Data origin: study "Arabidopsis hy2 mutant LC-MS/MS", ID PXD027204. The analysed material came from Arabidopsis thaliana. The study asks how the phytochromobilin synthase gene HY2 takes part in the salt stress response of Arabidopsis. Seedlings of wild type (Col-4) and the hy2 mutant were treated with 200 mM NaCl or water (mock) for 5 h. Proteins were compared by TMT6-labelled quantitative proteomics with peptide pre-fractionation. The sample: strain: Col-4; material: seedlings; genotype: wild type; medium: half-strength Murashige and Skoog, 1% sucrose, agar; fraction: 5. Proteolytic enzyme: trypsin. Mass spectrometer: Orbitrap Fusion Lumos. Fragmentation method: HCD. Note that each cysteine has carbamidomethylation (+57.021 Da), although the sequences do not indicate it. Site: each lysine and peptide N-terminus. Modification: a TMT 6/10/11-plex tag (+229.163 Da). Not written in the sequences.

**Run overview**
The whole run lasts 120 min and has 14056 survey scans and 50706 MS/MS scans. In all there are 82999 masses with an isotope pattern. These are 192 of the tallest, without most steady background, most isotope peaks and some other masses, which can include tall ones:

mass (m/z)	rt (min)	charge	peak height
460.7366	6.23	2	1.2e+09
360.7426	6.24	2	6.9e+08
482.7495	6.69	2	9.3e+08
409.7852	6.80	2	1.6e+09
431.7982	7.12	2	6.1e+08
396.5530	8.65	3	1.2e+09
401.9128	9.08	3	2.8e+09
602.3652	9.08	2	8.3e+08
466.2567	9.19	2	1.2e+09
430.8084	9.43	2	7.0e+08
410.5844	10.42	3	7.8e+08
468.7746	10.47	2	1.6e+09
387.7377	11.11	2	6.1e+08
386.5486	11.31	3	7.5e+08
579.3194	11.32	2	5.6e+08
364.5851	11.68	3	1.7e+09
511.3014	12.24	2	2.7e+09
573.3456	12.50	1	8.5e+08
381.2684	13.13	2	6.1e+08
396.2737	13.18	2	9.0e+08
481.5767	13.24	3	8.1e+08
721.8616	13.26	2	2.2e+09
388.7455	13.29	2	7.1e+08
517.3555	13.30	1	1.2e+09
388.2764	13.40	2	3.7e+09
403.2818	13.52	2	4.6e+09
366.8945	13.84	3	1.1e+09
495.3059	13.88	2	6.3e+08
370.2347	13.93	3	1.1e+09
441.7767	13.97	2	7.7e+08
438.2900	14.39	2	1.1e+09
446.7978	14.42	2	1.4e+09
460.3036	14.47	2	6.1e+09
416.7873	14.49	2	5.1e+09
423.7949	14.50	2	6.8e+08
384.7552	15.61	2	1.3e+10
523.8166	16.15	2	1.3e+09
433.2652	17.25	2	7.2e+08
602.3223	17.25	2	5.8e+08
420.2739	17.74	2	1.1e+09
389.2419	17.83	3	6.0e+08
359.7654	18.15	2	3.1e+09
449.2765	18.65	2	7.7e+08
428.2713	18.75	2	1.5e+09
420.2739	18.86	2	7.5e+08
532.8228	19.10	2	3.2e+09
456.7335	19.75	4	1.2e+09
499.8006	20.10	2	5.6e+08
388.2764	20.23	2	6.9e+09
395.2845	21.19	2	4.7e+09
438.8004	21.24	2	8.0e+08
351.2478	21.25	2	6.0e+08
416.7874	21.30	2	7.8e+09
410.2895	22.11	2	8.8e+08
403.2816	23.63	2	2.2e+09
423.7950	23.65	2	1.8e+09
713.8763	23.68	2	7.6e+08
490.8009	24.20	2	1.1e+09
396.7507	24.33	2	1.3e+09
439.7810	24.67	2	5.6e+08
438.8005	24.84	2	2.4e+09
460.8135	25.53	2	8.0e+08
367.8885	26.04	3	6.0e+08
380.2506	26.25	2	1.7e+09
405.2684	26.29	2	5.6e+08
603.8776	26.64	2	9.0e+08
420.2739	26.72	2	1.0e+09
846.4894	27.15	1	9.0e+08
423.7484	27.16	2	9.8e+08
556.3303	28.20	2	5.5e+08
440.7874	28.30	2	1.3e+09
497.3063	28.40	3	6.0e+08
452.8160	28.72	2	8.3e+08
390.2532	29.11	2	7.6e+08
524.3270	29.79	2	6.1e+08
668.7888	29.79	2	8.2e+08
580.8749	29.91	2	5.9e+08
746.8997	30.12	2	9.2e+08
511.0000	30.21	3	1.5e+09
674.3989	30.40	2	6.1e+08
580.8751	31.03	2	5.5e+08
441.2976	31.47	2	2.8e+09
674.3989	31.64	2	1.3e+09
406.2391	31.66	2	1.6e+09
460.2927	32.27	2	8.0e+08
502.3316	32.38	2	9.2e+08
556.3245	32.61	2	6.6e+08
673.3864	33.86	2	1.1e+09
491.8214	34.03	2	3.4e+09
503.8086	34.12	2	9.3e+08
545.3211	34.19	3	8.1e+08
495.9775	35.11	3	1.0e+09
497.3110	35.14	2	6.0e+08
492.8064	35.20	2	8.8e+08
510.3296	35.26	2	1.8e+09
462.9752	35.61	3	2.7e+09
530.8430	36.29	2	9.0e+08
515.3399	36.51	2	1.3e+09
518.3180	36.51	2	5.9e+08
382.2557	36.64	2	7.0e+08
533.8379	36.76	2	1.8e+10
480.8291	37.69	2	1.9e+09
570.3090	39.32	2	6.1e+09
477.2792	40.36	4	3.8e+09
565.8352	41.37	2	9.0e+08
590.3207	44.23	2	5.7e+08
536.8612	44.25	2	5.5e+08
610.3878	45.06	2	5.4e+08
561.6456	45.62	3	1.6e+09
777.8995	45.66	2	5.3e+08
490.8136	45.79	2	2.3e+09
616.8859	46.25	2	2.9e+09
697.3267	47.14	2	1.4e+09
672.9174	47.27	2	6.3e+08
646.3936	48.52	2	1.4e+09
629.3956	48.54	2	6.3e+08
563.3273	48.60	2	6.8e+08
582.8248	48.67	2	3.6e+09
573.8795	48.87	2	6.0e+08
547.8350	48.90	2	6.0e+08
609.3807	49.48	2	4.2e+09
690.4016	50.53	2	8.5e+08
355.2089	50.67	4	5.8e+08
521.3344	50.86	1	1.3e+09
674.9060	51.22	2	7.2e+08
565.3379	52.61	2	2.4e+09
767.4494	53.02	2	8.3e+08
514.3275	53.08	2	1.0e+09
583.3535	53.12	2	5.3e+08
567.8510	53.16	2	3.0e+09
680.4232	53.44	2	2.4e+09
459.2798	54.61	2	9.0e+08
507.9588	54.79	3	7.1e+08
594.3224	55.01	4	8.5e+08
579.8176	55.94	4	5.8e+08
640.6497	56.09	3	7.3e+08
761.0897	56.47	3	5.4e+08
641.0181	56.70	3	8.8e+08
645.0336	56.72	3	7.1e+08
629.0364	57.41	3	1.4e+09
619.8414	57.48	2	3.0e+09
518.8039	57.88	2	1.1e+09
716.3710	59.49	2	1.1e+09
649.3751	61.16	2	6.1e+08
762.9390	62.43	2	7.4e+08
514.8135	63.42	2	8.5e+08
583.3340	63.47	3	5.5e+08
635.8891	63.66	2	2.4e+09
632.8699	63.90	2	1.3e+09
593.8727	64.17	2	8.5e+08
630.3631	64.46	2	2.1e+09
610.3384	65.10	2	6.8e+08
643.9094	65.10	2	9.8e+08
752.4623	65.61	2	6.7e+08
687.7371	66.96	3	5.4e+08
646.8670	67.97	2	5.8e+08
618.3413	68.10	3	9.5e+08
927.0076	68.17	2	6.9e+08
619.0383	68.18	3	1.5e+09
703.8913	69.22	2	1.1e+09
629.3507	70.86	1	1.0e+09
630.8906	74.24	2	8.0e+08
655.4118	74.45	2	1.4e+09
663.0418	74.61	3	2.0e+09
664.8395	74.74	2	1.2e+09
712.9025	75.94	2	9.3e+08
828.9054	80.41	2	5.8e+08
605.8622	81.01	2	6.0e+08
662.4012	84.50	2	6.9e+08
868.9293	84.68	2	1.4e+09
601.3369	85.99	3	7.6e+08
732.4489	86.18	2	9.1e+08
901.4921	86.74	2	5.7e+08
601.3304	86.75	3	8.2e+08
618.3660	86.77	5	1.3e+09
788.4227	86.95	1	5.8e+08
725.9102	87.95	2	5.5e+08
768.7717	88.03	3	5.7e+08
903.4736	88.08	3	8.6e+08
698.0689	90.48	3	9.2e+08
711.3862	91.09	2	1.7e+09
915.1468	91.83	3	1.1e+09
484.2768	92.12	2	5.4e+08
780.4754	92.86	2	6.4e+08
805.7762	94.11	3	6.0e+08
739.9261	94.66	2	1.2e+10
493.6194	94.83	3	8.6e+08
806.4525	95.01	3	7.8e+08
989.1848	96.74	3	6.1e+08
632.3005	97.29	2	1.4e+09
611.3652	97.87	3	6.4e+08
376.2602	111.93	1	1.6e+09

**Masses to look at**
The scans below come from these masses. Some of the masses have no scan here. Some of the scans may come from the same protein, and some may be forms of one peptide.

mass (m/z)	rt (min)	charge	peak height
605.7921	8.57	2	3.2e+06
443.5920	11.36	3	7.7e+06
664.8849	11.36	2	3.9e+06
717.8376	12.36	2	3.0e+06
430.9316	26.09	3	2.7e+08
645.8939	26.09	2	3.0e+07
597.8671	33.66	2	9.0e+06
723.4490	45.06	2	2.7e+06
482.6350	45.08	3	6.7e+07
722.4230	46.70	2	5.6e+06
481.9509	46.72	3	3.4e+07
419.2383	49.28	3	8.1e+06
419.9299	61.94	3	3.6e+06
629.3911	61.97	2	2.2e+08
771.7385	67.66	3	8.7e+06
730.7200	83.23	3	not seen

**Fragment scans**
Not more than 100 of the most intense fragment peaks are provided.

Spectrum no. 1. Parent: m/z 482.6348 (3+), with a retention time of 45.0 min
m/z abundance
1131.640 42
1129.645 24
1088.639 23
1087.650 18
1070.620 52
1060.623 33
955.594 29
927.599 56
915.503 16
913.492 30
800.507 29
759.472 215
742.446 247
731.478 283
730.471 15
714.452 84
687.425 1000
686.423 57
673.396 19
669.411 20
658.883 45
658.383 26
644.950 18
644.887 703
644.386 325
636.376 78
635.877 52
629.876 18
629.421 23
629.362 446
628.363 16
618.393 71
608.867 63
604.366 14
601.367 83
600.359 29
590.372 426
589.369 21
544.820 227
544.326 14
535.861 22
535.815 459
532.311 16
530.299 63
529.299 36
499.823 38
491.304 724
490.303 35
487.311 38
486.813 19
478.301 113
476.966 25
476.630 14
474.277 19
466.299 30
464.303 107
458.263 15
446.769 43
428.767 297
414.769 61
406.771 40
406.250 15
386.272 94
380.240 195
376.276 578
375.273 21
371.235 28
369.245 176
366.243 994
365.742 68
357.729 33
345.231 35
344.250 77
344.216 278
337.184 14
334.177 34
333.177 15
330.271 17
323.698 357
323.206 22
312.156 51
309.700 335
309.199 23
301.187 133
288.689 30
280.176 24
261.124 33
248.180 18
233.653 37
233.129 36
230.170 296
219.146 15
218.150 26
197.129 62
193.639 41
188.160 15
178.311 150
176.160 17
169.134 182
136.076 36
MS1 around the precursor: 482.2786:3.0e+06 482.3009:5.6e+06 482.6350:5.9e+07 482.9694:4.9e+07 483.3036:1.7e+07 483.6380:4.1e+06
Annotation:
- immonium Y, 136.076
- PV-28 internal, 169.134
- b1^2, 193.639
- PV internal, 197.129
- tag ion, 230.170
- PY-28 internal, 233.129
- b2-17^2, 233.653
- PY internal, 261.124
- PVD internal, 312.156
- b3^2, 323.698
- y4^2, 344.216
- b4-18^2, 371.235
- y1, 376.276
- b4^2, 380.240
- b1, 386.272
- b5^2, 428.767
- b2-17, 466.299
- y2-17, 474.277
- p-18^3, 476.630
- b6^2, 478.301
- y2, 491.304
- b7^2, 535.815
- y3, 590.372
- a3, 618.393
- b3-17, 629.362
- y4-18, 669.411
- y4, 687.425
- a4, 731.478
- b4-17, 742.446
- b4, 759.472
- y5, 800.507
- a6, 927.599
- b6, 955.594
- y7, 1060.623
- b7, 1070.620
Best match: RPYIPVDK, almost certain

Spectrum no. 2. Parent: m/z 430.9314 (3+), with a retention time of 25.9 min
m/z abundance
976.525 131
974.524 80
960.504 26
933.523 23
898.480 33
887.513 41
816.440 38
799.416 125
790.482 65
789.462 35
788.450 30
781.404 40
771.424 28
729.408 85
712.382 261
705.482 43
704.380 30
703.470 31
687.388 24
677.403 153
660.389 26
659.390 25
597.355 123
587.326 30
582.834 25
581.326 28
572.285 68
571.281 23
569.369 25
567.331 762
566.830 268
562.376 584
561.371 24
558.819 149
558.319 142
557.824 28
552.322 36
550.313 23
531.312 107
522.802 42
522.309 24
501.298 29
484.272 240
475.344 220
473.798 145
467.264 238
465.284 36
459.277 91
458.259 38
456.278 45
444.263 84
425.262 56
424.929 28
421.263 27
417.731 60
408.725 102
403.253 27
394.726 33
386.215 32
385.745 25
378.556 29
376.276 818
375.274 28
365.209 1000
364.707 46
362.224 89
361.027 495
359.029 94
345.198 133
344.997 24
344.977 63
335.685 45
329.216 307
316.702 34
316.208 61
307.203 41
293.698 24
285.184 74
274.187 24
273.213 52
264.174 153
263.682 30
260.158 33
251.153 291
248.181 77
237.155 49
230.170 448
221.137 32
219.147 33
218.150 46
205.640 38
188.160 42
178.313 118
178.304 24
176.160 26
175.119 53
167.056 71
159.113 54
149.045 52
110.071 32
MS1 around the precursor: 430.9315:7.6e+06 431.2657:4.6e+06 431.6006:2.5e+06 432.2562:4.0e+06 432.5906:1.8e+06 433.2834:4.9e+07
Annotation:
- tag ion, 230.170
- b2^2, 251.153
- b1, 345.198
- b4^2, 365.209
- y1, 376.276
- b5^2, 408.725
- p-18^3, 424.929
- b6^2, 458.259
- y6-17^2, 465.284
- y6^2, 473.798
- y2, 475.344
- b2-17, 484.272
- b2, 501.298
- y3, 562.376
- b3-17, 597.355
- y4-18, 659.390
- y4, 677.403
- b4-17, 712.382
- b4, 729.408
- a5, 788.450
- y5, 790.482
- b5-17, 799.416
- b5, 816.440
- b6-17, 898.480
Best match: DRIDSVK, almost certain

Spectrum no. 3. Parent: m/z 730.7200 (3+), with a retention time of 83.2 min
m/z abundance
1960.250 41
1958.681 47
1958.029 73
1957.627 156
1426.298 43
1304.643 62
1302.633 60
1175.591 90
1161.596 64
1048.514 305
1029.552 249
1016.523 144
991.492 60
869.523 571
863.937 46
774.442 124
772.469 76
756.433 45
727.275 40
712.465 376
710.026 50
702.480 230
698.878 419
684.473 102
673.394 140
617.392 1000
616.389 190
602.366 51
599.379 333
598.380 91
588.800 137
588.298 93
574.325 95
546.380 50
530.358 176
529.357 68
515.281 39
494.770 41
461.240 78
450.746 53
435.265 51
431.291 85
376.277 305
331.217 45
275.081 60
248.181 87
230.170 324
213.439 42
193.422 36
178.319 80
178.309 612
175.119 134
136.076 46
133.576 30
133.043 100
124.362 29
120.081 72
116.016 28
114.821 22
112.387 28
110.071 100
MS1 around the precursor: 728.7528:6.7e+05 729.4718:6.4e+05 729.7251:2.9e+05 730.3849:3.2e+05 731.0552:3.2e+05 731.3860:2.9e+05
Annotation:
- immonium C(cam), 133.043
- y1, 175.119
- tag ion, 230.170
- CGG internal, 275.081
- y8^2, 435.265
- b2, 461.240
- y9^2, 515.281
- b3, 574.325
- y5, 602.366
- b4, 673.394
- b5-18, 756.433
- y7, 772.469
- b5, 774.442
- y8, 869.523
- b7, 991.492
- y9, 1029.552
- b8, 1048.514
- b9, 1161.596
Best match: ACIVTCGGLCPGLNTVIR, highly likely; alternatively ACIVTCGGLCPGINTVIR, less likely
I/L variants: identical fragment masses.

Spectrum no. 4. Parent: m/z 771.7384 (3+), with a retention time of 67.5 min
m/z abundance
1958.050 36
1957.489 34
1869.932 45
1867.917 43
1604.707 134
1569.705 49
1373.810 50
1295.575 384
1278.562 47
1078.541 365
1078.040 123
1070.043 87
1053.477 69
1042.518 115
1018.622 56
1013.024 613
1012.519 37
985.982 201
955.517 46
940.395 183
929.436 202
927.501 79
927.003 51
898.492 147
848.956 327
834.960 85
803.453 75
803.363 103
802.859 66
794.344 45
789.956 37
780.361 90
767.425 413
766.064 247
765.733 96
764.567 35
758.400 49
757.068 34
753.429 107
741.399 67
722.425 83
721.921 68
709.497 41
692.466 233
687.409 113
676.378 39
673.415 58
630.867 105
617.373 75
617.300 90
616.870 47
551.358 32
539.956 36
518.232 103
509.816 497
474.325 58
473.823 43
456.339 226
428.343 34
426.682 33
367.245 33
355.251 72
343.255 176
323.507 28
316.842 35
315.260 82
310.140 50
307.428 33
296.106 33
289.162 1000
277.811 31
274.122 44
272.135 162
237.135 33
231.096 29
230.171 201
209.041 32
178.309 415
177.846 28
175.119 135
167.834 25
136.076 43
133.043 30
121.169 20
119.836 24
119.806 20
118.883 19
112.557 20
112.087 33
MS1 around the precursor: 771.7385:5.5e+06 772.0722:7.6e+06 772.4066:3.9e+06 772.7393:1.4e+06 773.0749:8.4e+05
Annotation:
- immonium R-17, 112.087
- immonium C(cam), 133.043
- immonium Y, 136.076
- y1, 175.119
- tag ion, 230.171
- y2-17, 272.135
- LC internal, 274.122
- y2, 289.162
- PPD internal, 310.140
- a1, 315.260
- b1, 343.255
- b4^2, 355.251
- LPR internal, 367.245
- a2, 428.343
- b2, 456.339
- b7^2, 509.816
- y5, 518.232
- y6, 617.300
- b9^2, 630.867
- b10^2, 687.409
- b4-17, 692.466
- b4, 709.497
- p-18^3, 765.733
- p-17^3, 766.064
- b11^2, 767.425
- y7, 780.361
- y14-17^2, 794.344
- y14^2, 802.859
- y14^2 isotope, 803.363
- b12^2, 848.956
- b13^2, 898.492
- b14^2, 927.003
- b14^2 isotope, 927.501
- y16^2, 929.436
- y8, 940.395
- b15^2, 955.517
- y17^2, 985.982
- b16^2, 1013.024
- b7, 1018.622
- y9, 1053.477
- b17^2, 1070.043
- y11-17, 1278.562
- y11, 1295.575
- b10, 1373.810
- y14, 1604.707
Best match: ILPRPPDNQLCYVGGDNR, almost certain

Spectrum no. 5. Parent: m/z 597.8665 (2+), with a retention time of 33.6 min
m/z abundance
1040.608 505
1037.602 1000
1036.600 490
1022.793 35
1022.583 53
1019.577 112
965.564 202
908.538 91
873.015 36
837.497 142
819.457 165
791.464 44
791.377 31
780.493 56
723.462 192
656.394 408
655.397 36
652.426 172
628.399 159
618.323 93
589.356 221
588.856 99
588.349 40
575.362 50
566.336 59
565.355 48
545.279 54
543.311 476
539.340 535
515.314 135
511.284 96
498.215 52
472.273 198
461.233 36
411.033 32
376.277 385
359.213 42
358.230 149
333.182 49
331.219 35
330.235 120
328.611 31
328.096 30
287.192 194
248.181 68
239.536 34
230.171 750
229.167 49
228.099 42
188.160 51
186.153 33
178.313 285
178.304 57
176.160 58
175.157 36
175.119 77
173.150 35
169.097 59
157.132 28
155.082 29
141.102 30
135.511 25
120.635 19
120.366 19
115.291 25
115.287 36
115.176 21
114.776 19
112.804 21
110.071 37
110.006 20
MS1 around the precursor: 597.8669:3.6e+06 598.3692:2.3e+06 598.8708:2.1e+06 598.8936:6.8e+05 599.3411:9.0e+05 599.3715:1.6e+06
Annotation:
- tag ion, 230.171
- b1, 287.192
- a2, 330.235
- b2, 358.230
- y1, 376.277
- b3, 472.273
- a4, 515.314
- y2, 539.340
- b4, 543.311
- p-17^2, 589.356
- a5, 628.399
- y3, 652.426
- b5, 656.394
- y4, 723.462
- a6, 791.464
- b6, 819.457
- y6, 908.538
Best match: GANAIYK, almost certain

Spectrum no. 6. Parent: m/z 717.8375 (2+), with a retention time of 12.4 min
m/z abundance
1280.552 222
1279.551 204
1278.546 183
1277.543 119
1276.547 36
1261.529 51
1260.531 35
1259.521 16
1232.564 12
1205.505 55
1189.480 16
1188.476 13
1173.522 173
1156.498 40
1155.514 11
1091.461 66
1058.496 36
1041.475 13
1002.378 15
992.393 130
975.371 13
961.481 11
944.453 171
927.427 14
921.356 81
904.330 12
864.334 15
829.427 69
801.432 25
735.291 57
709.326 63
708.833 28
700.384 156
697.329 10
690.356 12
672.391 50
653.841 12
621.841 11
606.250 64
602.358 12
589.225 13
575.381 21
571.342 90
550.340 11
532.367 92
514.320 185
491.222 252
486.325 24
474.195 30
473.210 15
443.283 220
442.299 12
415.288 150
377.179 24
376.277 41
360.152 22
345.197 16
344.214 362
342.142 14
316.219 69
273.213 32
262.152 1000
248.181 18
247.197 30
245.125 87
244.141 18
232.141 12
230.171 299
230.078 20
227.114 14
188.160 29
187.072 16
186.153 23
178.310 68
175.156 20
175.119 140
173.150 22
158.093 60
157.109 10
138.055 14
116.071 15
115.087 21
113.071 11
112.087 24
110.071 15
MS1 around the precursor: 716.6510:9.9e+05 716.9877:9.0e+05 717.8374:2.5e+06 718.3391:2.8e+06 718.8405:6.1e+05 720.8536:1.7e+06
Annotation:
- immonium R-17, 112.087
- y1-18, 157.109
- y1-17, 158.093
- y1, 175.119
- GE internal, 187.072
- DN internal, 230.078
- tag ion, 230.171
- y2-18, 244.141
- y2-17, 245.125
- y2, 262.152
- a1, 316.219
- b1, 344.214
- y3-17, 360.152
- y3, 377.179
- a2, 415.288
- b2, 443.283
- y4-18, 473.210
- y4-17, 474.195
- a3, 486.325
- y4, 491.222
- b3, 514.320
- b4, 571.342
- y5-17, 589.225
- y5, 606.250
- a5, 672.391
- b5, 700.384
- p-18^2, 708.833
- p-17^2, 709.326
- y6, 735.291
- a6, 801.432
- b6, 829.427
- y7, 864.334
- y8-17, 904.330
- y8, 921.356
- b7-17, 927.427
- b7, 944.453
- y9-17, 975.371
- y9, 992.393
- b8-17, 1041.475
- b8, 1058.496
- y10, 1091.461
- b9-18, 1155.514
- b9-17, 1156.498
- b9, 1173.522
Best match: NVAGEEDNDSR, almost certain

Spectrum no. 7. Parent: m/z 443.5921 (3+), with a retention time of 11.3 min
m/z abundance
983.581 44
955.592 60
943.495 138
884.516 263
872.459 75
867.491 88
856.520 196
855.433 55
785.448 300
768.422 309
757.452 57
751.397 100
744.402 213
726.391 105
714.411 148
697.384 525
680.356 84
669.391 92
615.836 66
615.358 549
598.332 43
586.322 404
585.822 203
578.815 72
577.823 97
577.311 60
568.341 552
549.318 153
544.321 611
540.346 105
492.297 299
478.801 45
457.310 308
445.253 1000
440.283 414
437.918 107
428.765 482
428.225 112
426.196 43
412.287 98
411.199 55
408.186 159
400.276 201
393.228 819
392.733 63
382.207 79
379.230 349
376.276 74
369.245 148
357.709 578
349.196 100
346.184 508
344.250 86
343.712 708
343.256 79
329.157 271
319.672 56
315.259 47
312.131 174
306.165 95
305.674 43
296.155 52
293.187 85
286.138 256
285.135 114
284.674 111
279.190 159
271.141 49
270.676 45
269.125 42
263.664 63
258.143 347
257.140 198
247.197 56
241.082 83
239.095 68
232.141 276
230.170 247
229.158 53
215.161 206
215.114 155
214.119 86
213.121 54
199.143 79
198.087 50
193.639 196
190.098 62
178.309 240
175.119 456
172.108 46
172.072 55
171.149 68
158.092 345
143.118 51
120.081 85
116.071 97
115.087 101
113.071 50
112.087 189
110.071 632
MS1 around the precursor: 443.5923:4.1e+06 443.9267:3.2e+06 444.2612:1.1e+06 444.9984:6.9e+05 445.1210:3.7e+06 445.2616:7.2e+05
Annotation:
- immonium R-17, 112.087
- y1-17, 158.092
- VV-28 internal, 171.149
- NG internal, 172.072
- y1, 175.119
- b1^2, 193.639
- VV internal, 199.143
- VN internal, 214.119
- y2-17, 215.114
- b2^2, 229.158
- tag ion, 230.170
- y2, 232.141
- VNG internal, 271.141
- b3-17^2, 284.674
- b3^2, 293.187
- y3-17, 329.157
- y3, 346.184
- b4-17^2, 349.196
- b4^2, 357.709
- b5^2, 393.228
- y4-17, 428.225
- p-17^3, 437.918
- b2-17, 440.283
- y4, 445.253
- b2, 457.310
- b7^2, 492.297
- y5, 544.321
- b8^2, 549.318
- b3-17, 568.341
- b9^2, 577.823
- y6-17, 598.332
- y6, 615.358
- b4-17, 697.384
- b4, 714.411
- y7-18, 726.391
- y7, 744.402
- a5, 757.452
- b5-17, 768.422
- b5, 785.448
- y8-17, 855.433
- a6, 856.520
- b6-17, 867.491
- y8, 872.459
- b6, 884.516
- y9, 943.495
- a7, 955.592
- b7, 983.581
Best match: RAQEAVVNGR, almost certain

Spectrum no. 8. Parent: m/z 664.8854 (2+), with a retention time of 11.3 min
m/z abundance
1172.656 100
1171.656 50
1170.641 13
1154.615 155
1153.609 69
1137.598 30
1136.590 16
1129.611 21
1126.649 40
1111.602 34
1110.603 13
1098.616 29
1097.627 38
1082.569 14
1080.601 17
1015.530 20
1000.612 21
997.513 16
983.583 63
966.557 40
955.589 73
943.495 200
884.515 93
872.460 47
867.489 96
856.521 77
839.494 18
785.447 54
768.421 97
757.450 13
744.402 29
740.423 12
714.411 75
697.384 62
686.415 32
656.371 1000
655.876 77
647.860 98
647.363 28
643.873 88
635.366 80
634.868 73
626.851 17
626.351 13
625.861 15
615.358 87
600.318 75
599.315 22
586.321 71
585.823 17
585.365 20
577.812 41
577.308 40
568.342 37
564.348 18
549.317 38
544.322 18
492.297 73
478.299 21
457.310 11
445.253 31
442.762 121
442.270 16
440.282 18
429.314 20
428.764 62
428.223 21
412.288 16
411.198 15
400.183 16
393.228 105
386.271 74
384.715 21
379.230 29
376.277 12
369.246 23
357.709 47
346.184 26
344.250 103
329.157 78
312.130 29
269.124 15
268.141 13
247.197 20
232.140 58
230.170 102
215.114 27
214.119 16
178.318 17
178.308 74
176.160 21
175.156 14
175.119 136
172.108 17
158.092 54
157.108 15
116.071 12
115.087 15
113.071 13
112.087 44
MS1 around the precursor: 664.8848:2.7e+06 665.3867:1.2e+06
The same neutral mass as scan 7, at another charge and at about the same time. Shared peaks include scan 7's y2, y3, y4, y5, y6, y7, y8 and y9.
Annotation:
- immonium R-17, 112.087
- y1-18, 157.108
- y1-17, 158.092
- y1, 175.119
- VN internal, 214.119
- y2-17, 215.114
- tag ion, 230.170
- y2, 232.140
- y3-17, 329.157
- y3, 346.184
- b5-17^2, 384.715
- b1, 386.271
- b5^2, 393.228
- AQEA internal, 400.183
- y4-17, 428.223
- a2, 429.314
- b2-17, 440.282
- b6^2, 442.762
- y4, 445.253
- b2, 457.310
- b7^2, 492.297
- y5, 544.322
- b8^2, 549.317
- b3-17, 568.342
- b3, 585.365
- y6, 615.358
- p-18^2, 655.876
- p-17^2, 656.371
- a4, 686.415
- b4-17, 697.384
- b4, 714.411
- y7, 744.402
- a5, 757.450
- b5-17, 768.421
- b5, 785.447
- a6, 856.521
- b6-17, 867.489
- y8, 872.460
- b6, 884.515
- y9, 943.495
- a7, 955.589
- b7-17, 966.557
- b7, 983.583
- b8-17, 1080.601
- b8, 1097.627
Best match: RAQEAVVNGR, almost certain

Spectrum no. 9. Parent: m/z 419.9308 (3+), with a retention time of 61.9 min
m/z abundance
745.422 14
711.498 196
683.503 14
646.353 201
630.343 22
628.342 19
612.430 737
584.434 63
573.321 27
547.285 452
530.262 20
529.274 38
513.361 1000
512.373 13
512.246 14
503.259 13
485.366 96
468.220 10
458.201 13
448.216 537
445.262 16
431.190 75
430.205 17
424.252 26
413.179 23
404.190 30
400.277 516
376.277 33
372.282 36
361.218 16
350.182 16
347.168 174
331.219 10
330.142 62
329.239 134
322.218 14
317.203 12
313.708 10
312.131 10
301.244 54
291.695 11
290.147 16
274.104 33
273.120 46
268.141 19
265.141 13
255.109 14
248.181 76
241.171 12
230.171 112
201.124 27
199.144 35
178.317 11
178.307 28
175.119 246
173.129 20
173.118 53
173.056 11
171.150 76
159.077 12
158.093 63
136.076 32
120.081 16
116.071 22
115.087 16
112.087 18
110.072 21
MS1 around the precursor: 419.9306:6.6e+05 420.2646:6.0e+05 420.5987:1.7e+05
Annotation:
- immonium R-17, 112.087
- y1-17, 158.093
- TG internal, 159.077
- VV-28 internal, 171.150
- GD internal, 173.056
- VT-28 internal, 173.129
- y1, 175.119
- VV internal, 199.144
- VT internal, 201.124
- tag ion, 230.171
- y5-18^2, 265.141
- y2-17, 273.120
- TGD internal, 274.104
- y2, 290.147
- a1, 301.244
- b1, 329.239
- y3-17, 330.142
- y3, 347.168
- a2, 372.282
- b2, 400.277
- y4-18, 430.205
- y4-17, 431.190
- y4, 448.216
- a3, 485.366
- b3, 513.361
- y5-18, 529.274
- y5-17, 530.262
- y5, 547.285
- a4, 584.434
- b4, 612.430
- y6-18, 628.342
- y6, 646.353
- a5, 683.503
- b5, 711.498
- y7, 745.422
Best match: VALVVVTGDR, almost certain

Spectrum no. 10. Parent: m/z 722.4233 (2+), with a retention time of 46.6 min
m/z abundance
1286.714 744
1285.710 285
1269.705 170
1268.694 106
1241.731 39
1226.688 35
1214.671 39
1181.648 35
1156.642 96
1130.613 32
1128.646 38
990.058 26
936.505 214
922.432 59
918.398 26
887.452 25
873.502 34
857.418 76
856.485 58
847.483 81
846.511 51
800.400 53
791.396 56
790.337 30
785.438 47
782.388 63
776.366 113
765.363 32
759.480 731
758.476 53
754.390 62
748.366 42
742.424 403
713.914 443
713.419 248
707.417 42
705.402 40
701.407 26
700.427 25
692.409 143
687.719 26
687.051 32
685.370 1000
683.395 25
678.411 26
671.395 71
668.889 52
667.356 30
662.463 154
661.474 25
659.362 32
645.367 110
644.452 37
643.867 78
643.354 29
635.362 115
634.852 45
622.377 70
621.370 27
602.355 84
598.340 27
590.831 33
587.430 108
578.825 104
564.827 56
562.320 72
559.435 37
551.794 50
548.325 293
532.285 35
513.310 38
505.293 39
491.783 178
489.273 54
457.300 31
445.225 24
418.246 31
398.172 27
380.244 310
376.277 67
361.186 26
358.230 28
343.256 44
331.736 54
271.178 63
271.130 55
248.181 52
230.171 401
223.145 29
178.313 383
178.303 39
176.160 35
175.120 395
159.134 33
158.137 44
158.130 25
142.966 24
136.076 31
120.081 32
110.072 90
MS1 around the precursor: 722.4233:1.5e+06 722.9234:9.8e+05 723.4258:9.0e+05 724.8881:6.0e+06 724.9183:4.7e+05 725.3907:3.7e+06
Annotation:
- immonium F, 120.081
- immonium Y, 136.076
- y1, 175.120
- tag ion, 230.171
- y2-17, 271.178
- SYF internal, 398.172
- y3-17, 418.246
- b5^2, 505.293
- a1, 559.435
- b6^2, 578.825
- b1, 587.430
- y4, 598.340
- b7^2, 635.362
- b2, 644.452
- y5-18, 667.356
- y5, 685.370
- p-18^2, 713.419
- p-17^2, 713.914
- b3, 759.480
- y6-18, 782.388
- y6, 800.400
- b4, 846.511
- y7, 857.418
- a6, 1128.646
- b6, 1156.642
Best match: KGN(+0.98)SYFLR, almost certain

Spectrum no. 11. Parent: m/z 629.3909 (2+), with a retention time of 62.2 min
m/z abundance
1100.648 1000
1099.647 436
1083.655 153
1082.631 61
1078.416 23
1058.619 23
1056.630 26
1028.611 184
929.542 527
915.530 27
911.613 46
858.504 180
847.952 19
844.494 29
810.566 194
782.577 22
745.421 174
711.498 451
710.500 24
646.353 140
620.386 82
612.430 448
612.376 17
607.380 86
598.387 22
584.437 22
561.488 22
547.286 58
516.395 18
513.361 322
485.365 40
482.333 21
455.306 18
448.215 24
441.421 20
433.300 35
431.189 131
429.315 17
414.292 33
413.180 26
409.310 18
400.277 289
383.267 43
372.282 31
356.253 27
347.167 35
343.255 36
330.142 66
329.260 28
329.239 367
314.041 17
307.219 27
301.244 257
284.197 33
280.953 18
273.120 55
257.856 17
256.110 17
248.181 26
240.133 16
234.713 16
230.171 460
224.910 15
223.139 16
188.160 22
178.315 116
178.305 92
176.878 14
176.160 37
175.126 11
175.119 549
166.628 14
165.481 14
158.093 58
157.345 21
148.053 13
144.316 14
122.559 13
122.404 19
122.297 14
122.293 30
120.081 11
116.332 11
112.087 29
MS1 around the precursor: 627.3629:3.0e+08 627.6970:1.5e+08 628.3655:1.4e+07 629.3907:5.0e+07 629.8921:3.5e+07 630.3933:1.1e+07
The same neutral mass as scan 9, at another charge and at about the same time. The peaks in common include scan 9's b4, b5, y1, y3, y4, y5, y6 and y7.
Annotation:
- immonium R-17, 112.087
- y1-17, 158.093
- y1, 175.119
- tag ion, 230.171
- y2-17, 273.120
- ALV internal, 284.197
- a1, 301.244
- b1, 329.239
- y3-17, 330.142
- y3, 347.167
- a2, 372.282
- ALVV internal, 383.267
- b2, 400.277
- y4-17, 431.189
- y4, 448.215
- a3, 485.365
- b3, 513.361
- y5, 547.286
- a4, 584.437
- b4, 612.430
- p-18^2, 620.386
- y6, 646.353
- b5, 711.498
- y7, 745.421
- b6, 810.566
- y8, 858.504
- b7, 911.613
- y9, 929.542
- b9, 1083.655
Best match: VALVVVTGDR, almost certain

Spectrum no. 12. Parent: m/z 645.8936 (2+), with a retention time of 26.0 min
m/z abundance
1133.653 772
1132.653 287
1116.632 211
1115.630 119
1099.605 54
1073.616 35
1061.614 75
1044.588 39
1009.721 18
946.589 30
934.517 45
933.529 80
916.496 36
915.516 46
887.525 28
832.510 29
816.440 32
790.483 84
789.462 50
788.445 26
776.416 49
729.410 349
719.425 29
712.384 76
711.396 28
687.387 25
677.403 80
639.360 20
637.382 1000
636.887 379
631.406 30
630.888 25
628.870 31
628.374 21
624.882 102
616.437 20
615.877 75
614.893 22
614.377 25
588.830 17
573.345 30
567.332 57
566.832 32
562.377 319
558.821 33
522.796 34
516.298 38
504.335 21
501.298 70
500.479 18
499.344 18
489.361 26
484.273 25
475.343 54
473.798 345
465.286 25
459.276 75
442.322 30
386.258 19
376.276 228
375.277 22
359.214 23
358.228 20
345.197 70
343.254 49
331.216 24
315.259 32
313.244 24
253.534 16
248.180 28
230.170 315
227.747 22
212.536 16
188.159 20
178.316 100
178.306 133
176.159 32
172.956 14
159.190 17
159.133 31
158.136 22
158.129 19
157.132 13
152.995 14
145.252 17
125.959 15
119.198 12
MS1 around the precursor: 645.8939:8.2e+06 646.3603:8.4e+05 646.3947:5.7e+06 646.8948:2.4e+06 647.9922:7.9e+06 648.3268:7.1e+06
Same neutral mass as scan 2, in a different charge state and at about the same time. Shared peaks include that scan's b4, b5, y1, y2, y3, y4, y5 and y6^2.
Annotation:
- tag ion, 230.170
- b1, 345.197
- y1, 376.276
- y6-17^2, 465.286
- y6^2, 473.798
- y2, 475.343
- b2-17, 484.273
- b2, 501.298
- y3, 562.377
- b3, 614.377
- p-18^2, 636.887
- p-17^2, 637.382
- y4, 677.403
- b4-18, 711.396
- b4-17, 712.384
- b4, 729.410
- a5, 788.445
- y5, 790.483
- b5, 816.440
- b6, 915.516
- y6, 946.589
Best match: DRIDSVK, almost certain

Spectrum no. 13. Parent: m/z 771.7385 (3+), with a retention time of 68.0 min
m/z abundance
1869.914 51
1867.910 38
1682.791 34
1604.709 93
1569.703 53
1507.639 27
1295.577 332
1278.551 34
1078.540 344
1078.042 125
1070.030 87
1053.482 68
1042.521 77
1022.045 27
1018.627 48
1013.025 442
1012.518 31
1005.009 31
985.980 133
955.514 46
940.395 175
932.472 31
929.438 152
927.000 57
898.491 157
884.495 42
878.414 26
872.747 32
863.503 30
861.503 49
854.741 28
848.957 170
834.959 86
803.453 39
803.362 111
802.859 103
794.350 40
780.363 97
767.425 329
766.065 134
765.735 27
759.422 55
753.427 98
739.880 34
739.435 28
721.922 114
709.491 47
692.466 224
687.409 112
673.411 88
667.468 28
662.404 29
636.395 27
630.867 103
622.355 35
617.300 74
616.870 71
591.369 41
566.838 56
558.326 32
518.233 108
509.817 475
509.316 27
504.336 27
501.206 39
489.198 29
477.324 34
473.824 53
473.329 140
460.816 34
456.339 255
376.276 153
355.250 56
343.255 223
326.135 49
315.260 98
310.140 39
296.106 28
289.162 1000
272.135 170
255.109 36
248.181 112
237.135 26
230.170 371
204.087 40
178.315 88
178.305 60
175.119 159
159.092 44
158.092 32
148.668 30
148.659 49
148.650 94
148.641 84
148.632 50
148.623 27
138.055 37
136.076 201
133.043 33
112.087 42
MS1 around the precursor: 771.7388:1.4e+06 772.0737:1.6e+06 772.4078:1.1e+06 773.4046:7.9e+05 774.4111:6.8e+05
Same precursor as scan 4. The peaks in common include that scan's y7, y8, y9, y11, y14, y14^2, y16^2 and y17^2.
Annotation:
- immonium R-17, 112.087
- immonium C(cam), 133.043
- immonium Y, 136.076
- y1-17, 158.092
- y1, 175.119
- tag ion, 230.170
- y2-17, 272.135
- y2, 289.162
- PPD internal, 310.140
- a1, 315.260
- b1, 343.255
- b4^2, 355.250
- b2, 456.339
- y5-17, 501.206
- b7^2, 509.817
- y5, 518.233
- b8-17^2, 558.326
- b8^2, 566.838
- y6, 617.300
- b9-17^2, 622.355
- b9^2, 630.867
- b10^2, 687.409
- b4-17, 692.466
- b4, 709.491
- p-18^3, 765.735
- p-17^3, 766.065
- b11^2, 767.425
- y7, 780.363
- y14-17^2, 794.350
- y14^2, 802.859
- y14^2 isotope, 803.362
- b12^2, 848.957
- b13^2, 898.491
- b14^2, 927.000
- y16^2, 929.438
- y8, 940.395
- b15^2, 955.514
- y17^2, 985.980
- b16^2, 1013.025
- b7, 1018.627
- y9, 1053.482
- y11-17, 1278.551
- y11, 1295.577
- y14, 1604.709
Best match: ILPRPPDNQLCYVGGDNR, almost certain

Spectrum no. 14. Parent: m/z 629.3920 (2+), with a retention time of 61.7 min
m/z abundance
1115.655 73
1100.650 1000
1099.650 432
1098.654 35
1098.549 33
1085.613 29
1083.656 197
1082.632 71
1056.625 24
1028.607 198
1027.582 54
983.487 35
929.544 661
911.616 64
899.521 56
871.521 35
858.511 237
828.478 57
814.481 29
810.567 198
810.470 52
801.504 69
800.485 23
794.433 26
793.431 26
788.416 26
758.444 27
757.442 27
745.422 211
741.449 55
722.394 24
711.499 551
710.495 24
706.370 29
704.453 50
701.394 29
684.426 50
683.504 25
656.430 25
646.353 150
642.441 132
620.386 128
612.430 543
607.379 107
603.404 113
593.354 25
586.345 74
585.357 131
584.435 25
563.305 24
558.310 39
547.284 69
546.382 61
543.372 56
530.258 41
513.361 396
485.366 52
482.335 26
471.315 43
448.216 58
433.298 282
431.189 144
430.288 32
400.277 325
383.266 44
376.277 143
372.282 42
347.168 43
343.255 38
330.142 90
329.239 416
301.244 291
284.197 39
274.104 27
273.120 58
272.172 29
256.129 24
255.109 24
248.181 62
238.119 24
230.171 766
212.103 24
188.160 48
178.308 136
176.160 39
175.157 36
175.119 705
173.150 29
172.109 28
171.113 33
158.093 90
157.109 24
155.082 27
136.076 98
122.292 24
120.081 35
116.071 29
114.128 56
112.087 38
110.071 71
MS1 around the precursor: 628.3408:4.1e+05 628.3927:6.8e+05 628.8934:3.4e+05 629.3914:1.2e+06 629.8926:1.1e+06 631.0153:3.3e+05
Same neutral mass as scan 9, in a different charge state and at about the same time. Recurring here: scan 9's b4, b5, y1, y3, y4, y5, y6 and y7.
Annotation:
- immonium R-17, 112.087
- y1-18, 157.109
- y1-17, 158.093
- y1, 175.119
- tag ion, 230.171
- y2-17, 273.120
- TGD internal, 274.104
- ALV internal, 284.197
- a1, 301.244
- b1, 329.239
- y3-17, 330.142
- y3, 347.168
- a2, 372.282
- ALVV internal, 383.266
- b2, 400.277
- y4-17, 431.189
- y4, 448.216
- a3, 485.366
- b3, 513.361
- y5-17, 530.258
- y5, 547.284
- a4, 584.435
- b4, 612.430
- p-18^2, 620.386
- y6, 646.353
- a5, 683.504
- b5, 711.499
- y7, 745.422
- b6, 810.567
- y8, 858.511
- b7, 911.616
- y9, 929.544
- b9, 1083.656
Best match: VALVVVTGDR, almost certain

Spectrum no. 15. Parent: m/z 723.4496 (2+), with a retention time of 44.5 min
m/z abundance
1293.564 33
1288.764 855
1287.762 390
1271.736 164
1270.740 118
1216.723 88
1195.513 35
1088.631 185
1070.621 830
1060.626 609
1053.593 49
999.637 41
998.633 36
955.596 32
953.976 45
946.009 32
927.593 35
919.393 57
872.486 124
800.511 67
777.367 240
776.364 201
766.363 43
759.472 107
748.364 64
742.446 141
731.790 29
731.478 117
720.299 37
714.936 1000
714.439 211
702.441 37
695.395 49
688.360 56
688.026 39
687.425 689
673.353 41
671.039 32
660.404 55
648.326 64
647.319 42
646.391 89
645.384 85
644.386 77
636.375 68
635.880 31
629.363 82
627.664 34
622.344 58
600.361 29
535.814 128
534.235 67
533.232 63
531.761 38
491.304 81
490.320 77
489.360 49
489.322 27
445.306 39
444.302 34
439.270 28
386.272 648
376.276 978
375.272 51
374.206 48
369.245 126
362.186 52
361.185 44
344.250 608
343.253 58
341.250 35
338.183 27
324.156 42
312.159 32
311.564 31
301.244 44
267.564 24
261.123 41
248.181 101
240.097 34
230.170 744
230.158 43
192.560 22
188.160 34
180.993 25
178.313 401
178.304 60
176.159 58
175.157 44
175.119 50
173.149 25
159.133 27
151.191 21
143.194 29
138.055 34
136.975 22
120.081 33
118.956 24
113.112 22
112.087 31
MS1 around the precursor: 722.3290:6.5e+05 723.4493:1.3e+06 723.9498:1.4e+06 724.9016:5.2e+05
The same neutral mass as scan 1, in a different charge state. Recurring here: scan 1's b6, b7, b7^2, y1, y2, y4, y5 and y7.
Annotation:
- immonium R-17, 112.087
- tag ion, 230.170
- PY internal, 261.123
- PYI internal, 374.206
- y1, 376.276
- b1, 386.272
- y2, 491.304
- b7^2, 535.814
- b3-17, 629.363
- b3, 646.391
- y4, 687.425
- p-18^2, 714.439
- p-17^2, 714.936
- a4, 731.478
- b4-17, 742.446
- b4, 759.472
- y5, 800.511
- a6, 927.593
- b6, 955.596
- b7-17, 1053.593
- y7, 1060.626
- b7, 1070.621
Best match: RPYIPVDK, highly likely
Likely interfering peptide: SDTGGEPPEFGAAADGDADR, 3+, precursor 721.99. Ions: y1 175.119, y3 361.185, y5 533.232, b5 647.319, b6 776.364

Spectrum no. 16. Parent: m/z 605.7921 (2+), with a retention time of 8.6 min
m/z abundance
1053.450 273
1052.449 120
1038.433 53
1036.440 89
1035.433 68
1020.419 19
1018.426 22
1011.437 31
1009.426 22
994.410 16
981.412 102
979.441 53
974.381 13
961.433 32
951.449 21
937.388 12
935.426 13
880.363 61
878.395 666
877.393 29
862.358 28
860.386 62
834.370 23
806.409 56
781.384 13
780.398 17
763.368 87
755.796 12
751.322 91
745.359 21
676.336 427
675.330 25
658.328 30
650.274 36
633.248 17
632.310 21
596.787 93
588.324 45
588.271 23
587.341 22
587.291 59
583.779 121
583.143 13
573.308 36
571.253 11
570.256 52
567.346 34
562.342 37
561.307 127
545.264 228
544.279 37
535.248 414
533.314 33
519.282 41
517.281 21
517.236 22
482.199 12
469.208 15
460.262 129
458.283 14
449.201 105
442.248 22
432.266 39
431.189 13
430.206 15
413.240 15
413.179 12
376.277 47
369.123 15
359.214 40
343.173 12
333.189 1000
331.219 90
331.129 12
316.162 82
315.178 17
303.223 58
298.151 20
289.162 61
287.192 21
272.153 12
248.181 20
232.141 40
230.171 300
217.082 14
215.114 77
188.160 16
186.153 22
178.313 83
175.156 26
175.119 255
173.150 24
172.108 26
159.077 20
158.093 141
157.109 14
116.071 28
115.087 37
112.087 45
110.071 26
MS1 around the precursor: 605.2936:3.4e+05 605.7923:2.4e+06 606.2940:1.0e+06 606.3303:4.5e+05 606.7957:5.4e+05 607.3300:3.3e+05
Annotation:
- immonium R-17, 112.087
- y1-18, 157.109
- y1-17, 158.093
- TG internal, 159.077
- y1, 175.119
- y2-17, 215.114
- TD internal, 217.082
- tag ion, 230.171
- y2, 232.141
- a1, 303.223
- y3-18, 315.178
- y3-17, 316.162
- b1, 331.219
- y3, 333.189
- y4-18, 430.206
- y4-17, 431.189
- a2, 432.266
- b2-18, 442.248
- b2, 460.262
- y5-18, 517.236
- a3, 533.314
- y5, 535.248
- b3, 561.307
- p-18^2, 596.787
- y6-17, 633.248
- y6, 650.274
- b4-18, 658.328
- b4, 676.336
- b5-18, 745.359
- y7, 751.322
- b5, 763.368
- b6-18, 860.386
- y8-18, 862.358
- b6, 878.395
- y8, 880.363
- a7, 951.449
- b7-18, 961.433
- b7, 979.441
Best match: TETDSDTGR, almost certain

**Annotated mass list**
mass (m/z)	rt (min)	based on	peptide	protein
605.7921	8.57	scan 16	TETDSDTGR	AT4g05150/C17L7_70 (Q940N7)
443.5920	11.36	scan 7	RAQEAVVNGR	ATPC1
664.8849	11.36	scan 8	RAQEAVVNGR	ATPC1
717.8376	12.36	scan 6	NVAGEEDNDSR	AT4g05150/C17L7_70 (Q940N7)
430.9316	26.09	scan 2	DRIDSVK	ATPC1
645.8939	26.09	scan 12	DRIDSVK	ATPC1
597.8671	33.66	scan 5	GANAIYK	PFK6
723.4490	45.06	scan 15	RPYIPVDK	ATPC1
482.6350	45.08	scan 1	RPYIPVDK	ATPC1
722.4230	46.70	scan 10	KGN(+0.98)SYFLR	ATPC1
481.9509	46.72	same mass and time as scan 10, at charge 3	KGN(+0.98)SYFLR	ATPC1
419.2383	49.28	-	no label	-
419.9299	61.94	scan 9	VALVVVTGDR	ATPC1
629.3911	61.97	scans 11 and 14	VALVVVTGDR	ATPC1
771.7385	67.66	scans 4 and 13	ILPRPPDNQLCYVGGDNR	AT4g05150/C17L7_70 (Q940N7)
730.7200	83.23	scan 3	ACIVTCGGLCPGLNTVIR	PFK6 (or a close relative)

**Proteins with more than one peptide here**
- Scans 1, 2, 7, 8, 9, 10, 11, 12, 14 and 15: 5 peptides of ATP synthase gamma chain 1, chloroplastic (ATPC1, Q01908). These scans cover residues 58-64, 83-92, 127-136 and 172-187 of its 373 residues.
- Scans 3 and 5: 2 peptides of ATP-dependent 6-phosphofructokinase 6 (PFK6, Q9M076). These scans cover residues 95-112 and 196-202 of its 462 residues. 1 of the peptides could also come from a close relative.
- Scans 4, 6, 13 and 16: 3 peptides of AT4g05150/C17L7_70 (At4g05150, Q940N7). These scans cover residues 69-86, 164-174 and 467-475 of its 477 residues.